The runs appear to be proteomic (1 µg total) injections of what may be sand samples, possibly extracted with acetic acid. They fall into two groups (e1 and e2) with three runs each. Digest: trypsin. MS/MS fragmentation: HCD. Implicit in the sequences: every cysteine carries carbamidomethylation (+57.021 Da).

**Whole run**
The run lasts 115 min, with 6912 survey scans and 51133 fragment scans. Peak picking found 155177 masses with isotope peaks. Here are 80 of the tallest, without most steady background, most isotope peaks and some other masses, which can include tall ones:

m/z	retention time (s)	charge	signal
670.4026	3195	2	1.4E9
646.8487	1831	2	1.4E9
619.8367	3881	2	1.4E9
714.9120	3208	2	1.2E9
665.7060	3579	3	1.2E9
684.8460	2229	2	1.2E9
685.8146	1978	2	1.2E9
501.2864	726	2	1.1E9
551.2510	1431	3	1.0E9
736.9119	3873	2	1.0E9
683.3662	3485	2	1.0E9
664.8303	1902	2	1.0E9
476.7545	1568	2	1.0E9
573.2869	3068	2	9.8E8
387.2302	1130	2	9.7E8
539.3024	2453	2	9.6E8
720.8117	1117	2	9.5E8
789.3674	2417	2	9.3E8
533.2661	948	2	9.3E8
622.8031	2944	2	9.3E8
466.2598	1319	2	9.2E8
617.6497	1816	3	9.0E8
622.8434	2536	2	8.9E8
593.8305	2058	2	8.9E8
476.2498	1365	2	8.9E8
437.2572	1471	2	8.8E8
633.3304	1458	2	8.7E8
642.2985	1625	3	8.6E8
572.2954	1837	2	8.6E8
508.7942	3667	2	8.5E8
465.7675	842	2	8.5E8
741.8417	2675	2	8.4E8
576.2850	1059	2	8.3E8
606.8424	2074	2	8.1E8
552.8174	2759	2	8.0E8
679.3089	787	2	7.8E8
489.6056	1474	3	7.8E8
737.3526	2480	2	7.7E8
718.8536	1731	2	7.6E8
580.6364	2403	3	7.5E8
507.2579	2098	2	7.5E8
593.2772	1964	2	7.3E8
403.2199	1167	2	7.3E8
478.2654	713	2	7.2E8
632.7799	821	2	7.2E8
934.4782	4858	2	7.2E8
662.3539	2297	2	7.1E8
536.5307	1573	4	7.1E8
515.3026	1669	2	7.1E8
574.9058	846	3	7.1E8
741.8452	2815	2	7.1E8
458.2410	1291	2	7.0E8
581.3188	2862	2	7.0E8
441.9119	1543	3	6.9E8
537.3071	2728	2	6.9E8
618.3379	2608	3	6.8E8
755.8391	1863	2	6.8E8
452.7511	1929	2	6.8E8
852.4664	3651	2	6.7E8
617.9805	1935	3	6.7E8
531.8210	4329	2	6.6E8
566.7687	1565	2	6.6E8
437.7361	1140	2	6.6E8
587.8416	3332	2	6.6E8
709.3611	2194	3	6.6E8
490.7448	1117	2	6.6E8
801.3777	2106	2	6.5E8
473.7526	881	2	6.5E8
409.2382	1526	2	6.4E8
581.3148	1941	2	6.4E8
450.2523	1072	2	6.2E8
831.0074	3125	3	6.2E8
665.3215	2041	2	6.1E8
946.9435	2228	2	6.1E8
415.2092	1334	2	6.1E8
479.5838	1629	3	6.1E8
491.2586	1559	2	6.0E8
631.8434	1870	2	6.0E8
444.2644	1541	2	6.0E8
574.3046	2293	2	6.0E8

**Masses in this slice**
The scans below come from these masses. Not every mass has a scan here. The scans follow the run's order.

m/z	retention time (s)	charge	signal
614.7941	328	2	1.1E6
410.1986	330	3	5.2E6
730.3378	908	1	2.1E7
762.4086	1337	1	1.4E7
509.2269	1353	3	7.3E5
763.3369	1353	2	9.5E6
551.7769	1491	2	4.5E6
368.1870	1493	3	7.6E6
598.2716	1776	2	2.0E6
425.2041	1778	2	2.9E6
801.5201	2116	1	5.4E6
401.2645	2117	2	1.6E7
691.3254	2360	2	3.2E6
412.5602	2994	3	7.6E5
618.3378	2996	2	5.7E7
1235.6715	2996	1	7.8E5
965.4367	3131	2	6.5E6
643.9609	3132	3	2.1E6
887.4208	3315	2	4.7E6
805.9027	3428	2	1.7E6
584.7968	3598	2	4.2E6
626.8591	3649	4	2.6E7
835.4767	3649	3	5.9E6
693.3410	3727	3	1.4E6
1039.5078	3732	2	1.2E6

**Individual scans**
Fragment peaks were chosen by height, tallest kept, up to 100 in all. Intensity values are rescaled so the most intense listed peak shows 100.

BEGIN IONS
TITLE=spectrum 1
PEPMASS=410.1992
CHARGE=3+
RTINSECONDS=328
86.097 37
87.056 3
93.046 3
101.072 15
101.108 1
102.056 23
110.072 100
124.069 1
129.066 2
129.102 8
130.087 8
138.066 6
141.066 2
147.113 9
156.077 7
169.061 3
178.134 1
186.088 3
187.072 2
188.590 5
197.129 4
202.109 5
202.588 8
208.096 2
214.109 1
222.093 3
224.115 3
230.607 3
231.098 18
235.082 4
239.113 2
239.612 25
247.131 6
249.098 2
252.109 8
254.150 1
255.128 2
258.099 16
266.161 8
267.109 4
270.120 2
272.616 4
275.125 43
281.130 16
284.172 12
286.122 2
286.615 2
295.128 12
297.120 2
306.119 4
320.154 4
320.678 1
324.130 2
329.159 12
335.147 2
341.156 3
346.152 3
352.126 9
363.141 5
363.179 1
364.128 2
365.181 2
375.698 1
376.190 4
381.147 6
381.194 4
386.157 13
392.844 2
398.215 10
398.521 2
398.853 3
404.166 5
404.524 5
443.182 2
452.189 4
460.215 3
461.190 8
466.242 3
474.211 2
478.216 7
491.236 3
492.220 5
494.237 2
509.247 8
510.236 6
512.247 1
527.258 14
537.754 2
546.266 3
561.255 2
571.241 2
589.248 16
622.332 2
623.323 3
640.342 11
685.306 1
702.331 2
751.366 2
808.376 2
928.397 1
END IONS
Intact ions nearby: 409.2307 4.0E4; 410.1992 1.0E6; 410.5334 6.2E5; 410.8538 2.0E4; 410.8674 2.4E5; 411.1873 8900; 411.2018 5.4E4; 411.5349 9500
Identified fragments: 147.113 [y1 +K], 284.172 [y2 +H], 398.215 [y3 +N], 527.258 [y4 +E], 640.342 [y5 +L], 320.678 [y5(2+)], 546.266 [y9(2+)], 275.125 [b2 +HH], 138.066 [b2(2+)], 404.166 [b3 +E], 202.588 [b3(2+)], 461.190 [b4 +G], 231.098 [b4(2+)], 589.248 [b5 +Q], 295.128 [b5(2+)], 702.331 [b6 +L], 129.102 [y1-18], 130.087 [y1-17], 266.161 [y2-18], 509.247 [y4-18], 510.236 [y4-17], 255.128 [y4-18(2+)], 622.332 [y5-18], 375.698 [y6-18(2+)], 376.190 [y6-17(2+)], 537.754 [y9-17(2+)], 386.157 [b3-18], 443.182 [b4-18], 222.093 [b4-18(2+)], 571.241 [b5-18], 286.122 [b5-18(2+)], 286.615 [b5-17(2+)], 685.306 [b6-17], 928.397 [b8-17], 247.131 [a2], 561.255 [a5], 404.524 [precursor-17(3+)], 169.061 [int. EG-18], 186.088 [int. GQ], 187.072 [int. EG], 224.115 [int. NH-28], 239.113 [int. HE-28], 249.098 [int. HE-18], 252.109 [int. NH], 267.109 [int. HE], 306.119 [int. HEG-18], 324.130 [int. HEG], 452.189 [int. HEGQ], 494.237 [int. LENH], 86.097 [L/I immonium], 87.056 [N immonium], 101.072 [Q immonium], 101.108 [K immonium], 102.056 [E immonium], 110.072 [H immonium]
Best match: HHEGQLENHK
Confidence: high

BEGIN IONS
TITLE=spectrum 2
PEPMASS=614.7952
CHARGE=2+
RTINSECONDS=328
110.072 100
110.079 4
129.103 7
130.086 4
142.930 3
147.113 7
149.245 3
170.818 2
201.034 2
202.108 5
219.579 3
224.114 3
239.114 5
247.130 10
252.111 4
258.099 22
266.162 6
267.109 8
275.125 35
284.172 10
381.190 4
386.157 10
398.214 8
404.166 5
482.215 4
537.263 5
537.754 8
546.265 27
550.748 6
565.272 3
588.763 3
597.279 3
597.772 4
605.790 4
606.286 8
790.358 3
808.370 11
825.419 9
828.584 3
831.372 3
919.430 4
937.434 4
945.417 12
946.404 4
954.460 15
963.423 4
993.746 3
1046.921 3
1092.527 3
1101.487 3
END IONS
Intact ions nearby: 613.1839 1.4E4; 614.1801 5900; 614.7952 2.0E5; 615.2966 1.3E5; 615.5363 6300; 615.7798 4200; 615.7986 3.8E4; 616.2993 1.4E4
Same neutral mass as scan 1, at another charge and at about the same time. Shared peaks include that scan's b2, b3, y1, y2, y3 and y9(2+).
Identified fragments: 147.113 [y1 +K], 284.172 [y2 +H], 398.214 [y3 +N], 825.419 [y7], 954.460 [y8 +E], 546.265 [y9(2+) +H], 275.125 [b2 +HH], 404.166 [b3 +E], 831.372 [b7], 945.417 [b8 +N], 129.103 [y1-18], 130.086 [y1-17], 266.162 [y2-18], 381.190 [y3-17], 937.434 [y8-17], 537.263 [y9-18(2+)], 537.754 [y9-17(2+)], 386.157 [b3-18], 247.130 [a2], 605.790 [precursor-18(2+)], 606.286 [precursor-17(2+)], 224.114 [int. NH-28], 239.114 [int. HE-28], 252.111 [int. NH], 267.109 [int. HE], 110.072 [H immonium]
Best match: HHEGQLENHK
Confidence: high

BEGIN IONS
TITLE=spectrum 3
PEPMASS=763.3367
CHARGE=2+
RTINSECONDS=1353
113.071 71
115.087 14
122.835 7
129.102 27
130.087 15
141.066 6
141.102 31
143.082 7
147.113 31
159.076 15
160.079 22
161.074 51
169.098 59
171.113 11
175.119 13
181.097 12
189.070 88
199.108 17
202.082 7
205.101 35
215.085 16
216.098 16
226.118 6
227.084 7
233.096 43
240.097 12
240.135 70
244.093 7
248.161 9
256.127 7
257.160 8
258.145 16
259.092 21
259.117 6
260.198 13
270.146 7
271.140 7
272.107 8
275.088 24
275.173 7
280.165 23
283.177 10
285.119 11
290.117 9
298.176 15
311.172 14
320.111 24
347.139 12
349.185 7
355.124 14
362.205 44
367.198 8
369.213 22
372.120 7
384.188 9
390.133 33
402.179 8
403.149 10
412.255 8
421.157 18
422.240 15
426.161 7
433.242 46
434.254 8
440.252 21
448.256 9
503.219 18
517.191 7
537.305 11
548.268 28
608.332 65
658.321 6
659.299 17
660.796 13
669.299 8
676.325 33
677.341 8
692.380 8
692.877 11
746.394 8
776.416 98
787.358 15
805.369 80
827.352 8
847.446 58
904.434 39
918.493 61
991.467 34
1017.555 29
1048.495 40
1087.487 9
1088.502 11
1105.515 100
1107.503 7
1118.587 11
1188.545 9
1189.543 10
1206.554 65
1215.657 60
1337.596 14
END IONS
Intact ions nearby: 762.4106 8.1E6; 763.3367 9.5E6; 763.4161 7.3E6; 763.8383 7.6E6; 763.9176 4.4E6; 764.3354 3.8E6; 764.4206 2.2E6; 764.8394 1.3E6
Identified fragments: 147.113 [y1 +K], 275.173 [y2 +Q], 362.205 [y3 +S], 433.242 [y4 +A], 548.268 [y5 +D], 676.325 [y6 +Q], 805.369 [y7 +E], 904.434 [y8 +V], 991.467 [y9 +S], 1048.495 [y10 +G], 1105.515 [y11 +G], 1206.554 [y12 +T], 1337.596 [y13 +M], 669.299 [y13(2+)], 189.070 [b2 +GM], 320.111 [b3 +M], 421.157 [b4 +T], 129.102 [y1-18], 130.087 [y1-17], 257.160 [y2-18], 258.145 [y2-17], 658.321 [y6-18], 659.299 [y6-17], 787.358 [y7-18], 1087.487 [y11-18], 1088.502 [y11-17], 1188.545 [y12-18], 1189.543 [y12-17], 660.796 [y13-17(2+)], 403.149 [b4-18], 517.191 [b6-18], 161.074 [a2], 202.082 [int. GGS], 216.098 [int. TGG], 272.107 [int. MTG-18], 290.117 [int. MTG], 347.139 [int. MTGG]
Best match: GMMTGGSVEQDASQK
Confidence: high

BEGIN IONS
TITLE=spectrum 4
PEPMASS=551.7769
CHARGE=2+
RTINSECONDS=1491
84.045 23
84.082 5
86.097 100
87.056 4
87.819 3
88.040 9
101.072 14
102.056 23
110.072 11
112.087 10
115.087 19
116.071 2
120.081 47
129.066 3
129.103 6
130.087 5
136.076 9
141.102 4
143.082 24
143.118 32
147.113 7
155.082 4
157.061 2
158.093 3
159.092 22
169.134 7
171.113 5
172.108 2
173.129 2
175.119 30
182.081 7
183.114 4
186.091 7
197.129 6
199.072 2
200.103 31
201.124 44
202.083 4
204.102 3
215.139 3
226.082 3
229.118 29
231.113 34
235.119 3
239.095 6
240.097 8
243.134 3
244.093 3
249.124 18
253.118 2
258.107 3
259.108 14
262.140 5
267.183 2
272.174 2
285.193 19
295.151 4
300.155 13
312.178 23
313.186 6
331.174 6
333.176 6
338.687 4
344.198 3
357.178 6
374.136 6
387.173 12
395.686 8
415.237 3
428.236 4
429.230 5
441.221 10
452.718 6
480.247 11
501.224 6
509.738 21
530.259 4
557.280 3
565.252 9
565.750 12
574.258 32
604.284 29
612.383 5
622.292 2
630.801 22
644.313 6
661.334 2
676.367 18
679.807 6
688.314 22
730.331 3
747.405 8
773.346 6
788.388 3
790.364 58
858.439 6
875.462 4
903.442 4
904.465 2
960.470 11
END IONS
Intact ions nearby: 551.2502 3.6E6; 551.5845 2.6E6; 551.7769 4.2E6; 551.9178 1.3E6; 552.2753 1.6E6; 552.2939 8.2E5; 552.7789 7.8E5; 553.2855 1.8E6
Identified fragments: 175.119 [y1 +R], 312.178 [y2 +H], 441.221 [y3 +E], 604.284 [y4 +Y], 790.364 [y5 +W], 395.686 [y5(2+)], 903.442 [y6 +I], 960.470 [y7 +G], 143.082 [b2 +AA], 200.103 [b3 +G], 313.186 [b4 +I], 158.093 [y1-17], 295.151 [y2-17], 387.173 [y5-17(2+)], 115.087 [a2], 172.108 [a3], 285.193 [a4], 84.045 [E-18 immonium], 86.097 [L/I immonium], 102.056 [E immonium], 110.072 [H immonium], 112.087 [R-17 immonium], 136.076 [Y immonium], 159.092 [W immonium]
Best match: AAGIWYEHR
Confidence: high

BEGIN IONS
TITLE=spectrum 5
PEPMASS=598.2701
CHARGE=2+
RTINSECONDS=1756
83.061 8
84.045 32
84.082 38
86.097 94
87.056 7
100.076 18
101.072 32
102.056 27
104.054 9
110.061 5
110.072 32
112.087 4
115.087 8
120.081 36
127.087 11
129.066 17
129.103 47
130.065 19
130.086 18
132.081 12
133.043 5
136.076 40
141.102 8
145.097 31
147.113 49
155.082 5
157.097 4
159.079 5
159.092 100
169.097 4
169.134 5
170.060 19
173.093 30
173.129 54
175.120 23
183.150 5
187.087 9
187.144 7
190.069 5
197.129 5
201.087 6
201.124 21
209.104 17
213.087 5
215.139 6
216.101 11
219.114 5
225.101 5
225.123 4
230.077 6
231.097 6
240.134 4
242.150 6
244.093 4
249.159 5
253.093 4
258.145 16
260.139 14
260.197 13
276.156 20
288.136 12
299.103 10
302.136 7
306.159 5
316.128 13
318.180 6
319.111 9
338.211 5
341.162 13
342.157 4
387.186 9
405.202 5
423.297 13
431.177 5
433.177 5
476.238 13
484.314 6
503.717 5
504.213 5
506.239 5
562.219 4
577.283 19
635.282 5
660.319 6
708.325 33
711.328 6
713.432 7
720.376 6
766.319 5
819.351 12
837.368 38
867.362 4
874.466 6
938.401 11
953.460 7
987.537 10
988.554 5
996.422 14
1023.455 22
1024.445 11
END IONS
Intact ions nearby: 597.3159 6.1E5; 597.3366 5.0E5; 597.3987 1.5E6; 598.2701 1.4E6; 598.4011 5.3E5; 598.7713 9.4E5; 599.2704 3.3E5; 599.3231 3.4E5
Identified fragments: 147.113 [y1 +K], 276.156 [y2 +E], 405.202 [y3 +E], 476.238 [y4 +A], 577.283 [y5 +T], 708.325 [y6 +M], 837.368 [y7 +E], 1023.455 [y8 +W], 173.093 [b2 +AT], 129.103 [y1-18], 130.086 [y1-17], 258.145 [y2-18], 387.186 [y3-18], 819.351 [y7-18], 503.717 [y8-17(2+)], 155.082 [b2-18], 341.162 [b3-18], 145.097 [a2], 302.136 [int. TAE], 431.177 [int. TAEE], 433.177 [int. EMTA], 84.045 [E-18 immonium], 84.082 [K-17 immonium], 102.056 [E immonium], 104.054 [M immonium], 159.092 [W immonium]
Best match: ATWEMTAEEK
Confidence: high

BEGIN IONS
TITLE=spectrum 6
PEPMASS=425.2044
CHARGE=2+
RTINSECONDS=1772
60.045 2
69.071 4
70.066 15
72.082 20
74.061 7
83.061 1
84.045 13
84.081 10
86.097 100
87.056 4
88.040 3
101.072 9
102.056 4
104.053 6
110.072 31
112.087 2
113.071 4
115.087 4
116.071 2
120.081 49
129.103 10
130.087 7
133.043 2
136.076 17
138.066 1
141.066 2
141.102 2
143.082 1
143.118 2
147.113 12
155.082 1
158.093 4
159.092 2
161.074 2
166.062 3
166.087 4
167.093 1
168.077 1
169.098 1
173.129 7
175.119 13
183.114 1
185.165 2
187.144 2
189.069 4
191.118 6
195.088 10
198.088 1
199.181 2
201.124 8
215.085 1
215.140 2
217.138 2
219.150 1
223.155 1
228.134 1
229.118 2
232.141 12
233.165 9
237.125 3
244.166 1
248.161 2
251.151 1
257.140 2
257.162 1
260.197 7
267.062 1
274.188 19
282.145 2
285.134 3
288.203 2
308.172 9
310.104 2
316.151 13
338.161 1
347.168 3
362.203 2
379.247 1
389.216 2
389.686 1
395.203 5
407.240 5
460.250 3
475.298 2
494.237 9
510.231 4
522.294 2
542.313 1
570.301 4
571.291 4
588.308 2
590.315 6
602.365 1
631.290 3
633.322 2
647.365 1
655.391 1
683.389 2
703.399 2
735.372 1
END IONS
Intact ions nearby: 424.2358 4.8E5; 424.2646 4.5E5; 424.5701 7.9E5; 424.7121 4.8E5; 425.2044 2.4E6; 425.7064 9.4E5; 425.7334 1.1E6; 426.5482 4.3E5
Identified fragments: 175.119 [y1 +R], 232.141 [y2 +G], 347.168 [y3 +D], 494.237 [y4 +F], 631.290 [y5 +H], 316.151 [y5(2+)], 389.686 [y6(2+) +F], 158.093 [y1-17], 338.161 [b3-18], 191.118 [a2], 88.040 [D immonium], 110.072 [H immonium], 112.087 [R-17 immonium], 120.081 [F immonium]
Best match: AFHFDGR
Confidence: fairly high

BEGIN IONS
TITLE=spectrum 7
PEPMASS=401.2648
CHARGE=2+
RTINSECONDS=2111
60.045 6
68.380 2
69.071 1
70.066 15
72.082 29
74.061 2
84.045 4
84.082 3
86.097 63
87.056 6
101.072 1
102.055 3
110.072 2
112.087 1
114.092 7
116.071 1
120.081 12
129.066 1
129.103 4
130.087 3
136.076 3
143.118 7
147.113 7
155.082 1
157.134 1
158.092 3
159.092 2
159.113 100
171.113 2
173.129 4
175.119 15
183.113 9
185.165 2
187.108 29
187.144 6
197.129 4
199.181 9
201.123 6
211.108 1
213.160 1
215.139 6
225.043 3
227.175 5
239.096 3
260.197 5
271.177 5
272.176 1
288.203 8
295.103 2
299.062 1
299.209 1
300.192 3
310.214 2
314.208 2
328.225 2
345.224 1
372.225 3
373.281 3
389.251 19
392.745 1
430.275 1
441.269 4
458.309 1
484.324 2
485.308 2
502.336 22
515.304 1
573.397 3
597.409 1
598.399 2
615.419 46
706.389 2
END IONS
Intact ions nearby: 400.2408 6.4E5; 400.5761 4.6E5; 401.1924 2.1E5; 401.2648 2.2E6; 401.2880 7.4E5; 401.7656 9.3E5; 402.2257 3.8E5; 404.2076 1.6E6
Identified fragments: 175.119 [y1 +R], 288.203 [y2 +I], 389.251 [y3 +T], 502.336 [y4 +L], 615.419 [y5 +L], 187.108 [b2 +SV], 300.192 [b3 +L], 158.092 [y1-17], 271.177 [y2-17], 372.225 [y3-17], 484.324 [y4-18], 485.308 [y4-17], 597.409 [y5-18], 598.399 [y5-17], 299.209 [y5-18(2+)], 60.045 [a1], 159.113 [a2], 185.165 [int. VL-28], 187.144 [int. LT-28], 197.129 [int. LT-18], 199.181 [int. LL-28], 213.160 [int. VL], 215.139 [int. LT], 227.175 [int. LL], 310.214 [int. LLT-18], 328.225 [int. LLT], 72.082 [V immonium], 74.061 [T immonium], 86.097 [L/I immonium], 112.087 [R-17 immonium]
Best match: SVLLTIR
Confidence: high

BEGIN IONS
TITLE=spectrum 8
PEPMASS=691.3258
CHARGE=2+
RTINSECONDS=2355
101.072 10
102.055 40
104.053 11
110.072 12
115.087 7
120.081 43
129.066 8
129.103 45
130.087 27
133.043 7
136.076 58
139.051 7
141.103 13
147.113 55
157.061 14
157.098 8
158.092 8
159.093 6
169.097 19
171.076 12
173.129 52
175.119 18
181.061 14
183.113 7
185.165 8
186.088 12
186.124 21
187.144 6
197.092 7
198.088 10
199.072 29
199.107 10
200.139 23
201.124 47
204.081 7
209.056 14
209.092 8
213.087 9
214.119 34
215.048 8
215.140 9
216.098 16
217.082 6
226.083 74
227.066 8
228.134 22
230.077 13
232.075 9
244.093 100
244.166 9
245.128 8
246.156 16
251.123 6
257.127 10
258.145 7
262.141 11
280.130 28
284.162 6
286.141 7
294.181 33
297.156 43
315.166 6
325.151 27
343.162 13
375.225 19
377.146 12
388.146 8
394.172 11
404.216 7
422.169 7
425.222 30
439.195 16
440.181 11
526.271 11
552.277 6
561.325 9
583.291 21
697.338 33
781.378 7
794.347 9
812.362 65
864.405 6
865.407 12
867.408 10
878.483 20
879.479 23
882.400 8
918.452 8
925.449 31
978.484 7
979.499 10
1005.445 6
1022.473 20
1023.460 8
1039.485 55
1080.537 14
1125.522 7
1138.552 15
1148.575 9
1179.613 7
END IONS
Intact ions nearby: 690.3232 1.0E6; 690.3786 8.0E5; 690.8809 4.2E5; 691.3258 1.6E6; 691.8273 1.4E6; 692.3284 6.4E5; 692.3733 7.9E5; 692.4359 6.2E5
Identified fragments: 147.113 [y1 +K], 294.181 [y2 +F], 425.222 [y3 +M], 526.271 [y4 +T], 583.291 [y5 +G], 697.338 [y6 +N], 812.362 [y7 +D], 925.449 [y8 +L], 1039.485 [y9 +N], 1138.552 [y10 +V], 244.093 [b2 +EN], 343.162 [b3 +V], 129.103 [y1-18], 130.087 [y1-17], 794.347 [y7-18], 1022.473 [y9-17], 226.083 [b2-18], 227.066 [b2-17], 325.151 [b3-18], 439.195 [b4-18], 440.181 [b4-17], 552.277 [b5-18], 102.055 [a1], 216.098 [a2], 315.166 [a3], 186.124 [int. NV-28], 200.139 [int. NL-28], 214.119 [int. NV], 228.134 [int. NL], 230.077 [int. DN], 388.146 [int. DNGT], 104.053 [M immonium], 120.081 [F immonium]
Best match: ENVNLDNGTMFK
Confidence: high

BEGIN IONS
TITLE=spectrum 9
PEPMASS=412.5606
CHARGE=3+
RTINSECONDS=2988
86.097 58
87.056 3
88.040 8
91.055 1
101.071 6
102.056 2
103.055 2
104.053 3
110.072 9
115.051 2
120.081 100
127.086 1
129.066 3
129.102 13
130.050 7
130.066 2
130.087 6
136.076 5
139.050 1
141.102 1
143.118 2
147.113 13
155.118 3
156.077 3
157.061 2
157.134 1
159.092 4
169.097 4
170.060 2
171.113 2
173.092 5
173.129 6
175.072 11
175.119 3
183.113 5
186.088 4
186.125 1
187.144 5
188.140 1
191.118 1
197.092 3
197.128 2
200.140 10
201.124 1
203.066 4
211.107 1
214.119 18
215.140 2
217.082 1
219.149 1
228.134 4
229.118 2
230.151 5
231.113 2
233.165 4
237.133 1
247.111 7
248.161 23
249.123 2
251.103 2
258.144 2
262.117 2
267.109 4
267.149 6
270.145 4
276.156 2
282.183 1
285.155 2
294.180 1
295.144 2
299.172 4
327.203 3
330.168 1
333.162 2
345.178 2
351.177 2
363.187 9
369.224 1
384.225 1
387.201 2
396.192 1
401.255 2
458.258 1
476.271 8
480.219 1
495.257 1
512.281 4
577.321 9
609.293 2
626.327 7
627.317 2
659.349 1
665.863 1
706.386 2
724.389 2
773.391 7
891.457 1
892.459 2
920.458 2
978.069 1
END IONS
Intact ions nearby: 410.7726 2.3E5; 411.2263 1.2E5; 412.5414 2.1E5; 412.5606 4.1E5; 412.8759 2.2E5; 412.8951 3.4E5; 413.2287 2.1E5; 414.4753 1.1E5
Identified fragments: 147.113 [y1 +K], 248.161 [y2 +T], 363.187 [y3 +D], 476.271 [y4 +L], 577.321 [y5 +T], 724.389 [y6 +F], 214.119 [b2 +VN], 327.203 [b3 +I], 384.225 [b4 +G], 512.281 [b5 +Q], 659.349 [b6 +F], 129.102 [y1-18], 130.087 [y1-17], 230.151 [y2-18], 345.178 [y3-18], 173.092 [y3-18(2+)], 458.258 [y4-18], 891.457 [y8-18], 197.092 [b2-17], 495.257 [b5-17], 186.125 [a2], 143.118 [int. IG-28], 171.113 [int. IG], 186.088 [int. GQ], 187.144 [int. TL-28], 197.128 [int. TL-18], 200.140 [int. NI-28], 201.124 [int. LD-28], 215.140 [int. TL], 217.082 [int. DT], 228.134 [int. NI], 229.118 [int. LD], 231.113 [int. FT-18], 249.123 [int. FT], 285.155 [int. NIG], 299.172 [int. IGQ], 330.168 [int. TLD], 86.097 [L/I immonium], 87.056 [N immonium], 88.040 [D immonium], 101.071 [Q immonium], 120.081 [F immonium]
Best match: VNIGQFTLDTK
Confidence: high

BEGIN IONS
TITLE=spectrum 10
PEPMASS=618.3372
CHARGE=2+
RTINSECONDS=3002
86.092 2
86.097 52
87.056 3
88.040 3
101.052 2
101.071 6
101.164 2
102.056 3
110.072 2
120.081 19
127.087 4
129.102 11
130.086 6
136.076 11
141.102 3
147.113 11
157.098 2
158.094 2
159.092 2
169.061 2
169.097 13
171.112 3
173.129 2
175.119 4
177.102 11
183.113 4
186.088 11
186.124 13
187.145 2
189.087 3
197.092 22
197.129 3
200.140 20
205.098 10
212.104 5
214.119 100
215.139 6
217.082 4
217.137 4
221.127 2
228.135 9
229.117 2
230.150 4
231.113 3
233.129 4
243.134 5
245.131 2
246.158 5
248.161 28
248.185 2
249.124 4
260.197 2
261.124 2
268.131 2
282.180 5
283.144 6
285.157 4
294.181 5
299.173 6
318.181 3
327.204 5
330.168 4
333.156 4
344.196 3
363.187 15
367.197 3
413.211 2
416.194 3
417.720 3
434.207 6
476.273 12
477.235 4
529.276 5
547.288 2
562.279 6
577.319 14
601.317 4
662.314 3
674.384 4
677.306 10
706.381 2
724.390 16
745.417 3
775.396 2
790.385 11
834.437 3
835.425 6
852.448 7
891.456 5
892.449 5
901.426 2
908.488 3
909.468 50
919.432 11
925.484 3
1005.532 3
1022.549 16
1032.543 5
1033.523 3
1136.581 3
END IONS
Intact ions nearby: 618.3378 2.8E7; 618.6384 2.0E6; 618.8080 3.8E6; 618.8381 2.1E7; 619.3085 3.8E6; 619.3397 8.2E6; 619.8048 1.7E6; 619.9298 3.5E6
The same neutral mass as scan 9, in a different charge state and at about the same time. The peaks in common include that scan's b2, b3, y1, y2, y3, y4, y5 and y6.
Identified fragments: 147.113 [y1 +K], 248.161 [y2 +T], 363.187 [y3 +D], 476.273 [y4 +L], 577.319 [y5 +T], 724.390 [y6 +F], 852.448 [y7 +Q], 909.468 [y8 +G], 1022.549 [y9 +I], 214.119 [b2 +VN], 327.204 [b3 +I], 129.102 [y1-18], 130.086 [y1-17], 230.150 [y2-18], 706.381 [y6-18], 834.437 [y7-18], 835.425 [y7-17], 417.720 [y7-18(2+)], 891.456 [y8-18], 892.449 [y8-17], 1005.532 [y9-17], 197.092 [b2-17], 367.197 [b4-17], 186.124 [a2], 158.094 [int. GQ-28], 171.112 [int. IG], 186.088 [int. GQ], 187.145 [int. TL-28], 189.087 [int. DT-28], 197.129 [int. TL-18], 200.140 [int. NI-28], 215.139 [int. TL], 217.082 [int. DT], 221.127 [int. FT-28], 228.135 [int. NI], 229.117 [int. LD], 231.113 [int. FT-18], 249.124 [int. FT], 285.157 [int. NIG], 299.173 [int. IGQ], 330.168 [int. TLD], 333.156 [int. GQF], 434.207 [int. GQFT], 477.235 [int. FTLD], 86.097 [L/I immonium], 87.056 [N immonium], 88.040 [D immonium], 101.071 [Q immonium], 120.081 [F immonium]
Best match: VNIGQFTLDTK
Confidence: high

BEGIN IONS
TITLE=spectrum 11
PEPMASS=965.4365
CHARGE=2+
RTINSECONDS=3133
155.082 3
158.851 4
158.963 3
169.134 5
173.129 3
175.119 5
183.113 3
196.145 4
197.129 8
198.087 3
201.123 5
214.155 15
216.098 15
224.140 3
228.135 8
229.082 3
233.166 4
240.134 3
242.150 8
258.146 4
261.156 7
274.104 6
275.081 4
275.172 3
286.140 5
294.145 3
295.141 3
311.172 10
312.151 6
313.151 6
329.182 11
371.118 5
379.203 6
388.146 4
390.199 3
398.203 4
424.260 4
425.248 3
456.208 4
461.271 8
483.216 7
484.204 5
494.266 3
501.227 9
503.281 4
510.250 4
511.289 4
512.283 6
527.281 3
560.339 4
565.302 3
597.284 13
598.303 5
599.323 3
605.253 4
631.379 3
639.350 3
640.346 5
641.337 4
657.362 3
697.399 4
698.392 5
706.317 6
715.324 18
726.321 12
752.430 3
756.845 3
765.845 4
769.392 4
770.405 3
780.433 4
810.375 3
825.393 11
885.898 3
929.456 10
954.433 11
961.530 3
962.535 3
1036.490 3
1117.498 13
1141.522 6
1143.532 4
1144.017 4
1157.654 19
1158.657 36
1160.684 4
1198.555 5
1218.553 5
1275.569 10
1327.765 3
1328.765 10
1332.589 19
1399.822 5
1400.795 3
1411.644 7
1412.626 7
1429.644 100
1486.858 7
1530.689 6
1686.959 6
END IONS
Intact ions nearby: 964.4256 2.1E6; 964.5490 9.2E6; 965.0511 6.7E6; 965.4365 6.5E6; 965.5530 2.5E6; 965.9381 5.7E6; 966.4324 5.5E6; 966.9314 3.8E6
Identified fragments: 175.119 [y1 +R], 510.250 [y4 +MGF], 597.284 [y5 +S], 726.321 [y6 +E], 825.393 [y7 +V], 954.433 [y8 +E], 1117.498 [y9 +Y], 1218.553 [y10 +T], 1275.569 [y11 +G], 1332.589 [y12 +G], 1429.644 [y13 +P], 715.324 [y13(2+)], 1530.689 [y14 +T], 765.845 [y14(2+)], 286.140 [b3 +GDL], 501.227 [b5 +NT], 1411.644 [y13-18], 1412.626 [y13-17], 706.317 [y13-18(2+)], 756.845 [y14-18(2+)], 483.216 [b5-18], 484.204 [b5-17], 258.146 [a3], 155.082 [int. PG], 198.087 [int. NT-18], 216.098 [int. NT], 228.135 [int. LN], 295.141 [int. NTP-18], 313.151 [int. NTP], 605.253 [int. PGGTYE]
Best match: GDLNTPGGTYEVESMGFR
Confidence: high
Looks chimeric with: QISLSAGLPVTTQAVTVNK (2+), giving 242.150 [b2], 261.156 [y2], 329.182 [b3], 461.271 [y4], 560.339 [y5], 631.379 [y6], 961.530 [y9], 1157.654 [y11], 1327.765 [y13]

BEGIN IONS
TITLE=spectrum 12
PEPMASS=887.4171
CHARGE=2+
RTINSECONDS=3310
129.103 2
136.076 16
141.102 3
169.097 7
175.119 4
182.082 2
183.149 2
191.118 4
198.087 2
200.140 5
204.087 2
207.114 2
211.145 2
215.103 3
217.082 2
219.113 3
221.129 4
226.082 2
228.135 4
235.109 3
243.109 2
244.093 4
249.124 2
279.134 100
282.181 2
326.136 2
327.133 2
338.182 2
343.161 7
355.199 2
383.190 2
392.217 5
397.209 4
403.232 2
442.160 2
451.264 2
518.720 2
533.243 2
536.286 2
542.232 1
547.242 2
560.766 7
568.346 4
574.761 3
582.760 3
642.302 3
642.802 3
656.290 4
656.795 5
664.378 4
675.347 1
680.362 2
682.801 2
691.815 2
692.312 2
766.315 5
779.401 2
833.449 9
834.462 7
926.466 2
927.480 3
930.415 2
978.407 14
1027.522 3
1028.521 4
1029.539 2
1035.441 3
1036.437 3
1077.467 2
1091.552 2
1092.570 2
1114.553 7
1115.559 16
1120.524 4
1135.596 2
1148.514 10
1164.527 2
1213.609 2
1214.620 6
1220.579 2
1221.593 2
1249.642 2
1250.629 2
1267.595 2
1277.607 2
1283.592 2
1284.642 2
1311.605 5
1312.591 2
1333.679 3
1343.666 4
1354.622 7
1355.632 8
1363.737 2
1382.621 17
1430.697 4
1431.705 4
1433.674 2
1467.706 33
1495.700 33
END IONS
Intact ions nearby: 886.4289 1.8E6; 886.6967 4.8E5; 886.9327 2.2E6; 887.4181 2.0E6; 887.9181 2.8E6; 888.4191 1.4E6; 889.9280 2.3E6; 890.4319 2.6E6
Identified fragments: 182.082 [y1 +Y], 279.134 [y2 +P], 392.217 [y3 +L], 219.113 [b2 +AF], 978.407 [b9], 1035.441 [b10 +G], 1148.514 [b11 +I], 574.761 [b11(2+)], 656.290 [b12(2+) +Y], 1382.621 [b13 +A], 691.815 [b13(2+)], 1495.700 [b14 +L], 682.801 [b13-18(2+)], 191.118 [a2], 1120.524 [a11], 1354.622 [a13], 1467.706 [a14], 183.149 [int. LP-28], 207.114 [int. FS-28], 211.145 [int. LP], 235.109 [int. FS], 282.181 [int. ALP], 383.190 [int. PDGI], 136.076 [Y immonium], 656.795 [b12(2+) isotope], 692.312 [b13(2+) isotope], 1036.437 [b10 isotope], 1355.632 [a13 isotope]
Best match: AFSCSGRPDGIYALPY
Confidence: high

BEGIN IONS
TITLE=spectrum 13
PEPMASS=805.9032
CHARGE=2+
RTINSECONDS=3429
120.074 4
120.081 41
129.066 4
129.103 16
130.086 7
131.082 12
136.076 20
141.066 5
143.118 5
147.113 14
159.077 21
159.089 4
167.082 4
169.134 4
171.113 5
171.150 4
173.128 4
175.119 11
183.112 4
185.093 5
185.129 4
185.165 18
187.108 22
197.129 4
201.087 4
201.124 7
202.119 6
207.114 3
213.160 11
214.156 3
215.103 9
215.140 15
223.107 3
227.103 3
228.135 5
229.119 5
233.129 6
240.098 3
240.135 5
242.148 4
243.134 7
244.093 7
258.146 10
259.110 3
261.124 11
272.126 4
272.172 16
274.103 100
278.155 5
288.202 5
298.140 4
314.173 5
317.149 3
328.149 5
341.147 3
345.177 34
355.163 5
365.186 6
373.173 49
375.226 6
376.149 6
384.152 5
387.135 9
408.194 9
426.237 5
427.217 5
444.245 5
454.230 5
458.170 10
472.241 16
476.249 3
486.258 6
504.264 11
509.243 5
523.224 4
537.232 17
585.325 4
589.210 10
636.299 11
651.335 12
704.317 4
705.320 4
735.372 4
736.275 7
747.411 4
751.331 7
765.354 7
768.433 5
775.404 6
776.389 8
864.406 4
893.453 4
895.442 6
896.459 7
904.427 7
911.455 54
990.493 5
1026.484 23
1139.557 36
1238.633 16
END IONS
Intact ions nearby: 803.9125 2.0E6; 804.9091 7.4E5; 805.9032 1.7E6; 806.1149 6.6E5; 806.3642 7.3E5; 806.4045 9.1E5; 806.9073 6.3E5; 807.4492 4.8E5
Identified fragments: 147.113 [y1 +K], 375.226 [y3 +VE], 504.264 [y4 +E], 651.335 [y5 +F], 911.455 [y7 +PY], 1026.484 [y8 +D], 1139.557 [y9 +I], 1238.633 [y10 +V], 159.077 [b2 +SA], 274.103 [b3 +D], 373.173 [b4 +V], 472.241 [b5 +V], 585.325 [b6 +I], 129.103 [y1-18], 130.086 [y1-17], 258.146 [y2-18], 486.258 [y4-18], 141.066 [b2-18], 355.163 [b4-18], 454.230 [b5-18], 131.082 [a2], 345.177 [a4], 444.245 [a5], 185.165 [int. VI-28], 187.108 [int. DV-28], 201.124 [int. ID-28], 213.160 [int. VI], 215.103 [int. DV], 229.119 [int. ID], 233.129 [int. PY-28], 261.124 [int. PY], 314.173 [int. DVV], 376.149 [int. DPY], 408.194 [int. PYF], 537.232 [int. PYFE], 636.299 [int. PYFEV], 120.081 [F immonium], 136.076 [Y immonium]
Best match: SADVVIDPYFEVEK
Confidence: high

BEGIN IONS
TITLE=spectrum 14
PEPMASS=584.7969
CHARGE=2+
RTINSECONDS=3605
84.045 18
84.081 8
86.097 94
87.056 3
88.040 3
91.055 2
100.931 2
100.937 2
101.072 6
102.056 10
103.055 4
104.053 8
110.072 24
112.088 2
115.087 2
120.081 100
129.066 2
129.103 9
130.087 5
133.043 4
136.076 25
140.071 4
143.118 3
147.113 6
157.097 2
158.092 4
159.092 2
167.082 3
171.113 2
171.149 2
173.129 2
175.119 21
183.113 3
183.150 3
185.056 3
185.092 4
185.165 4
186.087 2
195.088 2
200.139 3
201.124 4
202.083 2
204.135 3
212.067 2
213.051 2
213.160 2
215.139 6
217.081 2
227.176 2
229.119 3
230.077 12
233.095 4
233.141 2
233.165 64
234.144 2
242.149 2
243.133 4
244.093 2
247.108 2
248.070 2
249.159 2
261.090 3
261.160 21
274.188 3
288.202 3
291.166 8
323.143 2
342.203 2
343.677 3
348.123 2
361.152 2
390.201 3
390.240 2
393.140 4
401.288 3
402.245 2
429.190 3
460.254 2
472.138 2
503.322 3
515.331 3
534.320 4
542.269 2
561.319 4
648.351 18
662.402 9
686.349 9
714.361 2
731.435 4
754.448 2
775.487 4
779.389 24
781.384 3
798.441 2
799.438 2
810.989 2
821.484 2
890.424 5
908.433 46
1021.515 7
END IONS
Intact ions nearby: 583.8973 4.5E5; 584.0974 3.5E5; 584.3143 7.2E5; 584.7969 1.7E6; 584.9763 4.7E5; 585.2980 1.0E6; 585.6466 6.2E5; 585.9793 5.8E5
Identified fragments: 175.119 [y1 +R], 288.202 [y2 +L], 401.288 [y3 +L], 561.319 [y4 +C], 648.351 [y5 +S], 779.389 [y6 +M], 908.433 [y7 +E], 1021.515 [y8 +L], 261.160 [b2 +FL], 390.201 [b3 +E], 158.092 [y1-17], 890.424 [y7-18], 233.165 [a2], 215.139 [int. LE-28], 227.176 [int. LL], 233.095 [int. EM-28], 243.133 [int. LE], 248.070 [int. SC], 261.090 [int. EM], 348.123 [int. EMS], 361.152 [int. SCL], 84.045 [E-18 immonium], 86.097 [L/I immonium], 102.056 [E immonium], 104.053 [M immonium], 112.088 [R-17 immonium], 120.081 [F immonium], 133.043 [C(cam) immonium]
Best match: FLEMSCLLR
Confidence: high

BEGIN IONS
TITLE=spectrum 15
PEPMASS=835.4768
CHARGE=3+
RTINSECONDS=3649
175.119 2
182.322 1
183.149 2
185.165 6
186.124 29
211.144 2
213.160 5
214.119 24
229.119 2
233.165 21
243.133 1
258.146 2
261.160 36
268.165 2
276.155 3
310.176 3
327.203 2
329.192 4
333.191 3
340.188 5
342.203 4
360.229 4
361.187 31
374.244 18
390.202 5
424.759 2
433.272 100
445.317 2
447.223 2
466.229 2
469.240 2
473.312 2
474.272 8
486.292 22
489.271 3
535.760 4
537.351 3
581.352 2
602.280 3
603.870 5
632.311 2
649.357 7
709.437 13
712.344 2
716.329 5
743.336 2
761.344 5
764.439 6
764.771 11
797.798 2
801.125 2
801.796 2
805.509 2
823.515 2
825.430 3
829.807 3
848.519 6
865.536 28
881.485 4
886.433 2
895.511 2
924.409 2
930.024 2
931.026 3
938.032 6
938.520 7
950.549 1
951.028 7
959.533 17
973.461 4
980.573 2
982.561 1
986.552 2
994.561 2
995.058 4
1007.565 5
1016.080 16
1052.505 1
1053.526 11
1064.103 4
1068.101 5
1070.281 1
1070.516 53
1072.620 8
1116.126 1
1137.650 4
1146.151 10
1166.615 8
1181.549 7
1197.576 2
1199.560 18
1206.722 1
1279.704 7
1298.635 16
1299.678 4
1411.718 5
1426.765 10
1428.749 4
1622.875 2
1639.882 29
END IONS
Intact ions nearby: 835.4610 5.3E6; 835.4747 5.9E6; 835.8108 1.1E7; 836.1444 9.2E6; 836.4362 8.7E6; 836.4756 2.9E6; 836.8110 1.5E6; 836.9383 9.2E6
Identified fragments: 175.119 [y1 +R], 329.192 [y3 +PG], 865.536 [y8], 433.272 [y8(2+)], 980.573 [y9 +D], 1206.722 [y11 +II], 603.870 [y11(2+)], 895.511 [y16(2+)], 931.026 [y17(2+) +A], 959.533 [y18(2+) +G], 1016.080 [y19(2+) +I], 1072.620 [y20(2+) +I], 1146.151 [y21(2+) +F], 764.439 [y21(3+)], 214.119 [b2 +NV], 361.187 [b3 +F], 474.272 [b4 +I], 1639.882 [b15], 581.352 [y5-17], 848.519 [y8-17], 424.759 [y8-17(2+)], 951.028 [y18-17(2+)], 1007.565 [y19-17(2+)], 1064.103 [y20-17(2+)], 1137.650 [y21-17(2+)], 186.124 [a2], 333.191 [a3], 829.807 [precursor-17(3+)], 185.165 [int. VL-28], 213.160 [int. VL], 229.119 [int. DI], 233.165 [int. FI-28], 261.160 [int. FI], 268.165 [int. PAV], 342.203 [int. DII], 360.229 [int. VFI], 374.244 [int. FII], 473.312 [int. VFII], 537.351 [int. PAVLR], 764.771 [y21(3+) isotope]
Best match: NVFIIGATNRPDIIDPAVLRPGR
Confidence: high

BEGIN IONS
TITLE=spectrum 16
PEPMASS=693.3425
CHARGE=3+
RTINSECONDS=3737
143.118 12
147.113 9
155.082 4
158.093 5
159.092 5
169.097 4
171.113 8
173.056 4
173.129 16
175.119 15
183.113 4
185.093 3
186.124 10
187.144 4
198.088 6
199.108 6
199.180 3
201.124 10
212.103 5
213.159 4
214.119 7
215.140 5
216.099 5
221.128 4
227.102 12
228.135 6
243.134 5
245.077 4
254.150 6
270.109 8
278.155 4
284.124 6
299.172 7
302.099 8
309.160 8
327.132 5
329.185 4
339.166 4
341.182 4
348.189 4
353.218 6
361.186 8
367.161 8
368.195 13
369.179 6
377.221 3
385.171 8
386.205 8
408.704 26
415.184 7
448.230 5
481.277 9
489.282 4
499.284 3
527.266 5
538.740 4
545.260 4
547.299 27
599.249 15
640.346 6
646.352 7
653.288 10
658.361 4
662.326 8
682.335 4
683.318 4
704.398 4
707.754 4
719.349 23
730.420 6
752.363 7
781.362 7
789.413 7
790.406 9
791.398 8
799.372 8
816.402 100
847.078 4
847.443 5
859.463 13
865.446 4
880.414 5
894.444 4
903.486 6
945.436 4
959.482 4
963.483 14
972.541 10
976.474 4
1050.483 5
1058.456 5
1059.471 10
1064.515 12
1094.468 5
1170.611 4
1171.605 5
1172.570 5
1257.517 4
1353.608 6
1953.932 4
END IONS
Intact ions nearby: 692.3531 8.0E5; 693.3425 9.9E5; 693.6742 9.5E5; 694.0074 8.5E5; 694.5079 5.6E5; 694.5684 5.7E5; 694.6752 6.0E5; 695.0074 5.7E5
Identified fragments: 175.119 [y1 +R], 448.230 [y3 +SW], 547.299 [y4 +V], 662.326 [y5 +D], 719.349 [y6 +G], 816.402 [y7 +P], 408.704 [y7(2+)], 1064.515 [y9 +TF], 171.113 [b2 +AV], 299.172 [b3 +Q], 386.205 [b4 +S], 499.284 [b5 +L], 158.093 [y1-17], 799.372 [y7-17], 781.362 [y14-18(2+)], 368.195 [b4-18], 369.179 [b4-17], 481.277 [b5-18], 865.446 [b9-18], 143.118 [a2], 155.082 [int. PG], 173.056 [int. GD], 173.129 [int. SL-28], 183.113 [int. SL-18], 198.088 [int. QS-18], 199.108 [int. PE-28], 201.124 [int. SL], 216.099 [int. QS], 227.102 [int. PE], 228.135 [int. VQ], 270.109 [int. PGD], 284.124 [int. PEG], 329.185 [int. QSL], 385.171 [int. PEGT], 159.092 [W immonium]
Best match: AVQSLPEGTMTFPGDVSWR
Confidence: high

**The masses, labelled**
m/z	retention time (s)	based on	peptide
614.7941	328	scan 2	HHEGQLENHK
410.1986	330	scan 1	HHEGQLENHK
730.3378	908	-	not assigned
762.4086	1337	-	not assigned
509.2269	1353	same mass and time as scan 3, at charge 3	GMMTGGSVEQDASQK
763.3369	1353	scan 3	GMMTGGSVEQDASQK
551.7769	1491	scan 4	AAGIWYEHR
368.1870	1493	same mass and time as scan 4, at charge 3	AAGIWYEHR
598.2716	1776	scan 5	ATWEMTAEEK
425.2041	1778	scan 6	AFHFDGR
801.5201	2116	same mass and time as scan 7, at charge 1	SVLLTIR
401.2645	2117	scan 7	SVLLTIR
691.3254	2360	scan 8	ENVNLDNGTMFK
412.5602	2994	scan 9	VNIGQFTLDTK
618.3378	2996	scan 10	VNIGQFTLDTK
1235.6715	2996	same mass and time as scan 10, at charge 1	VNIGQFTLDTK
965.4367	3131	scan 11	GDLNTPGGTYEVESMGFR
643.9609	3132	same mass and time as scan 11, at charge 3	GDLNTPGGTYEVESMGFR
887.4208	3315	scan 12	AFSCSGRPDGIYALPY
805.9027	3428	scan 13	SADVVIDPYFEVEK
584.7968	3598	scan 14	FLEMSCLLR
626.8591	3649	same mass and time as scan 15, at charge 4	NVFIIGATNRPDIIDPAVLRPGR
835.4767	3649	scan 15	NVFIIGATNRPDIIDPAVLRPGR
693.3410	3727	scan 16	AVQSLPEGTMTFPGDVSWR
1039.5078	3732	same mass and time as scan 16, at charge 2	AVQSLPEGTMTFPGDVSWR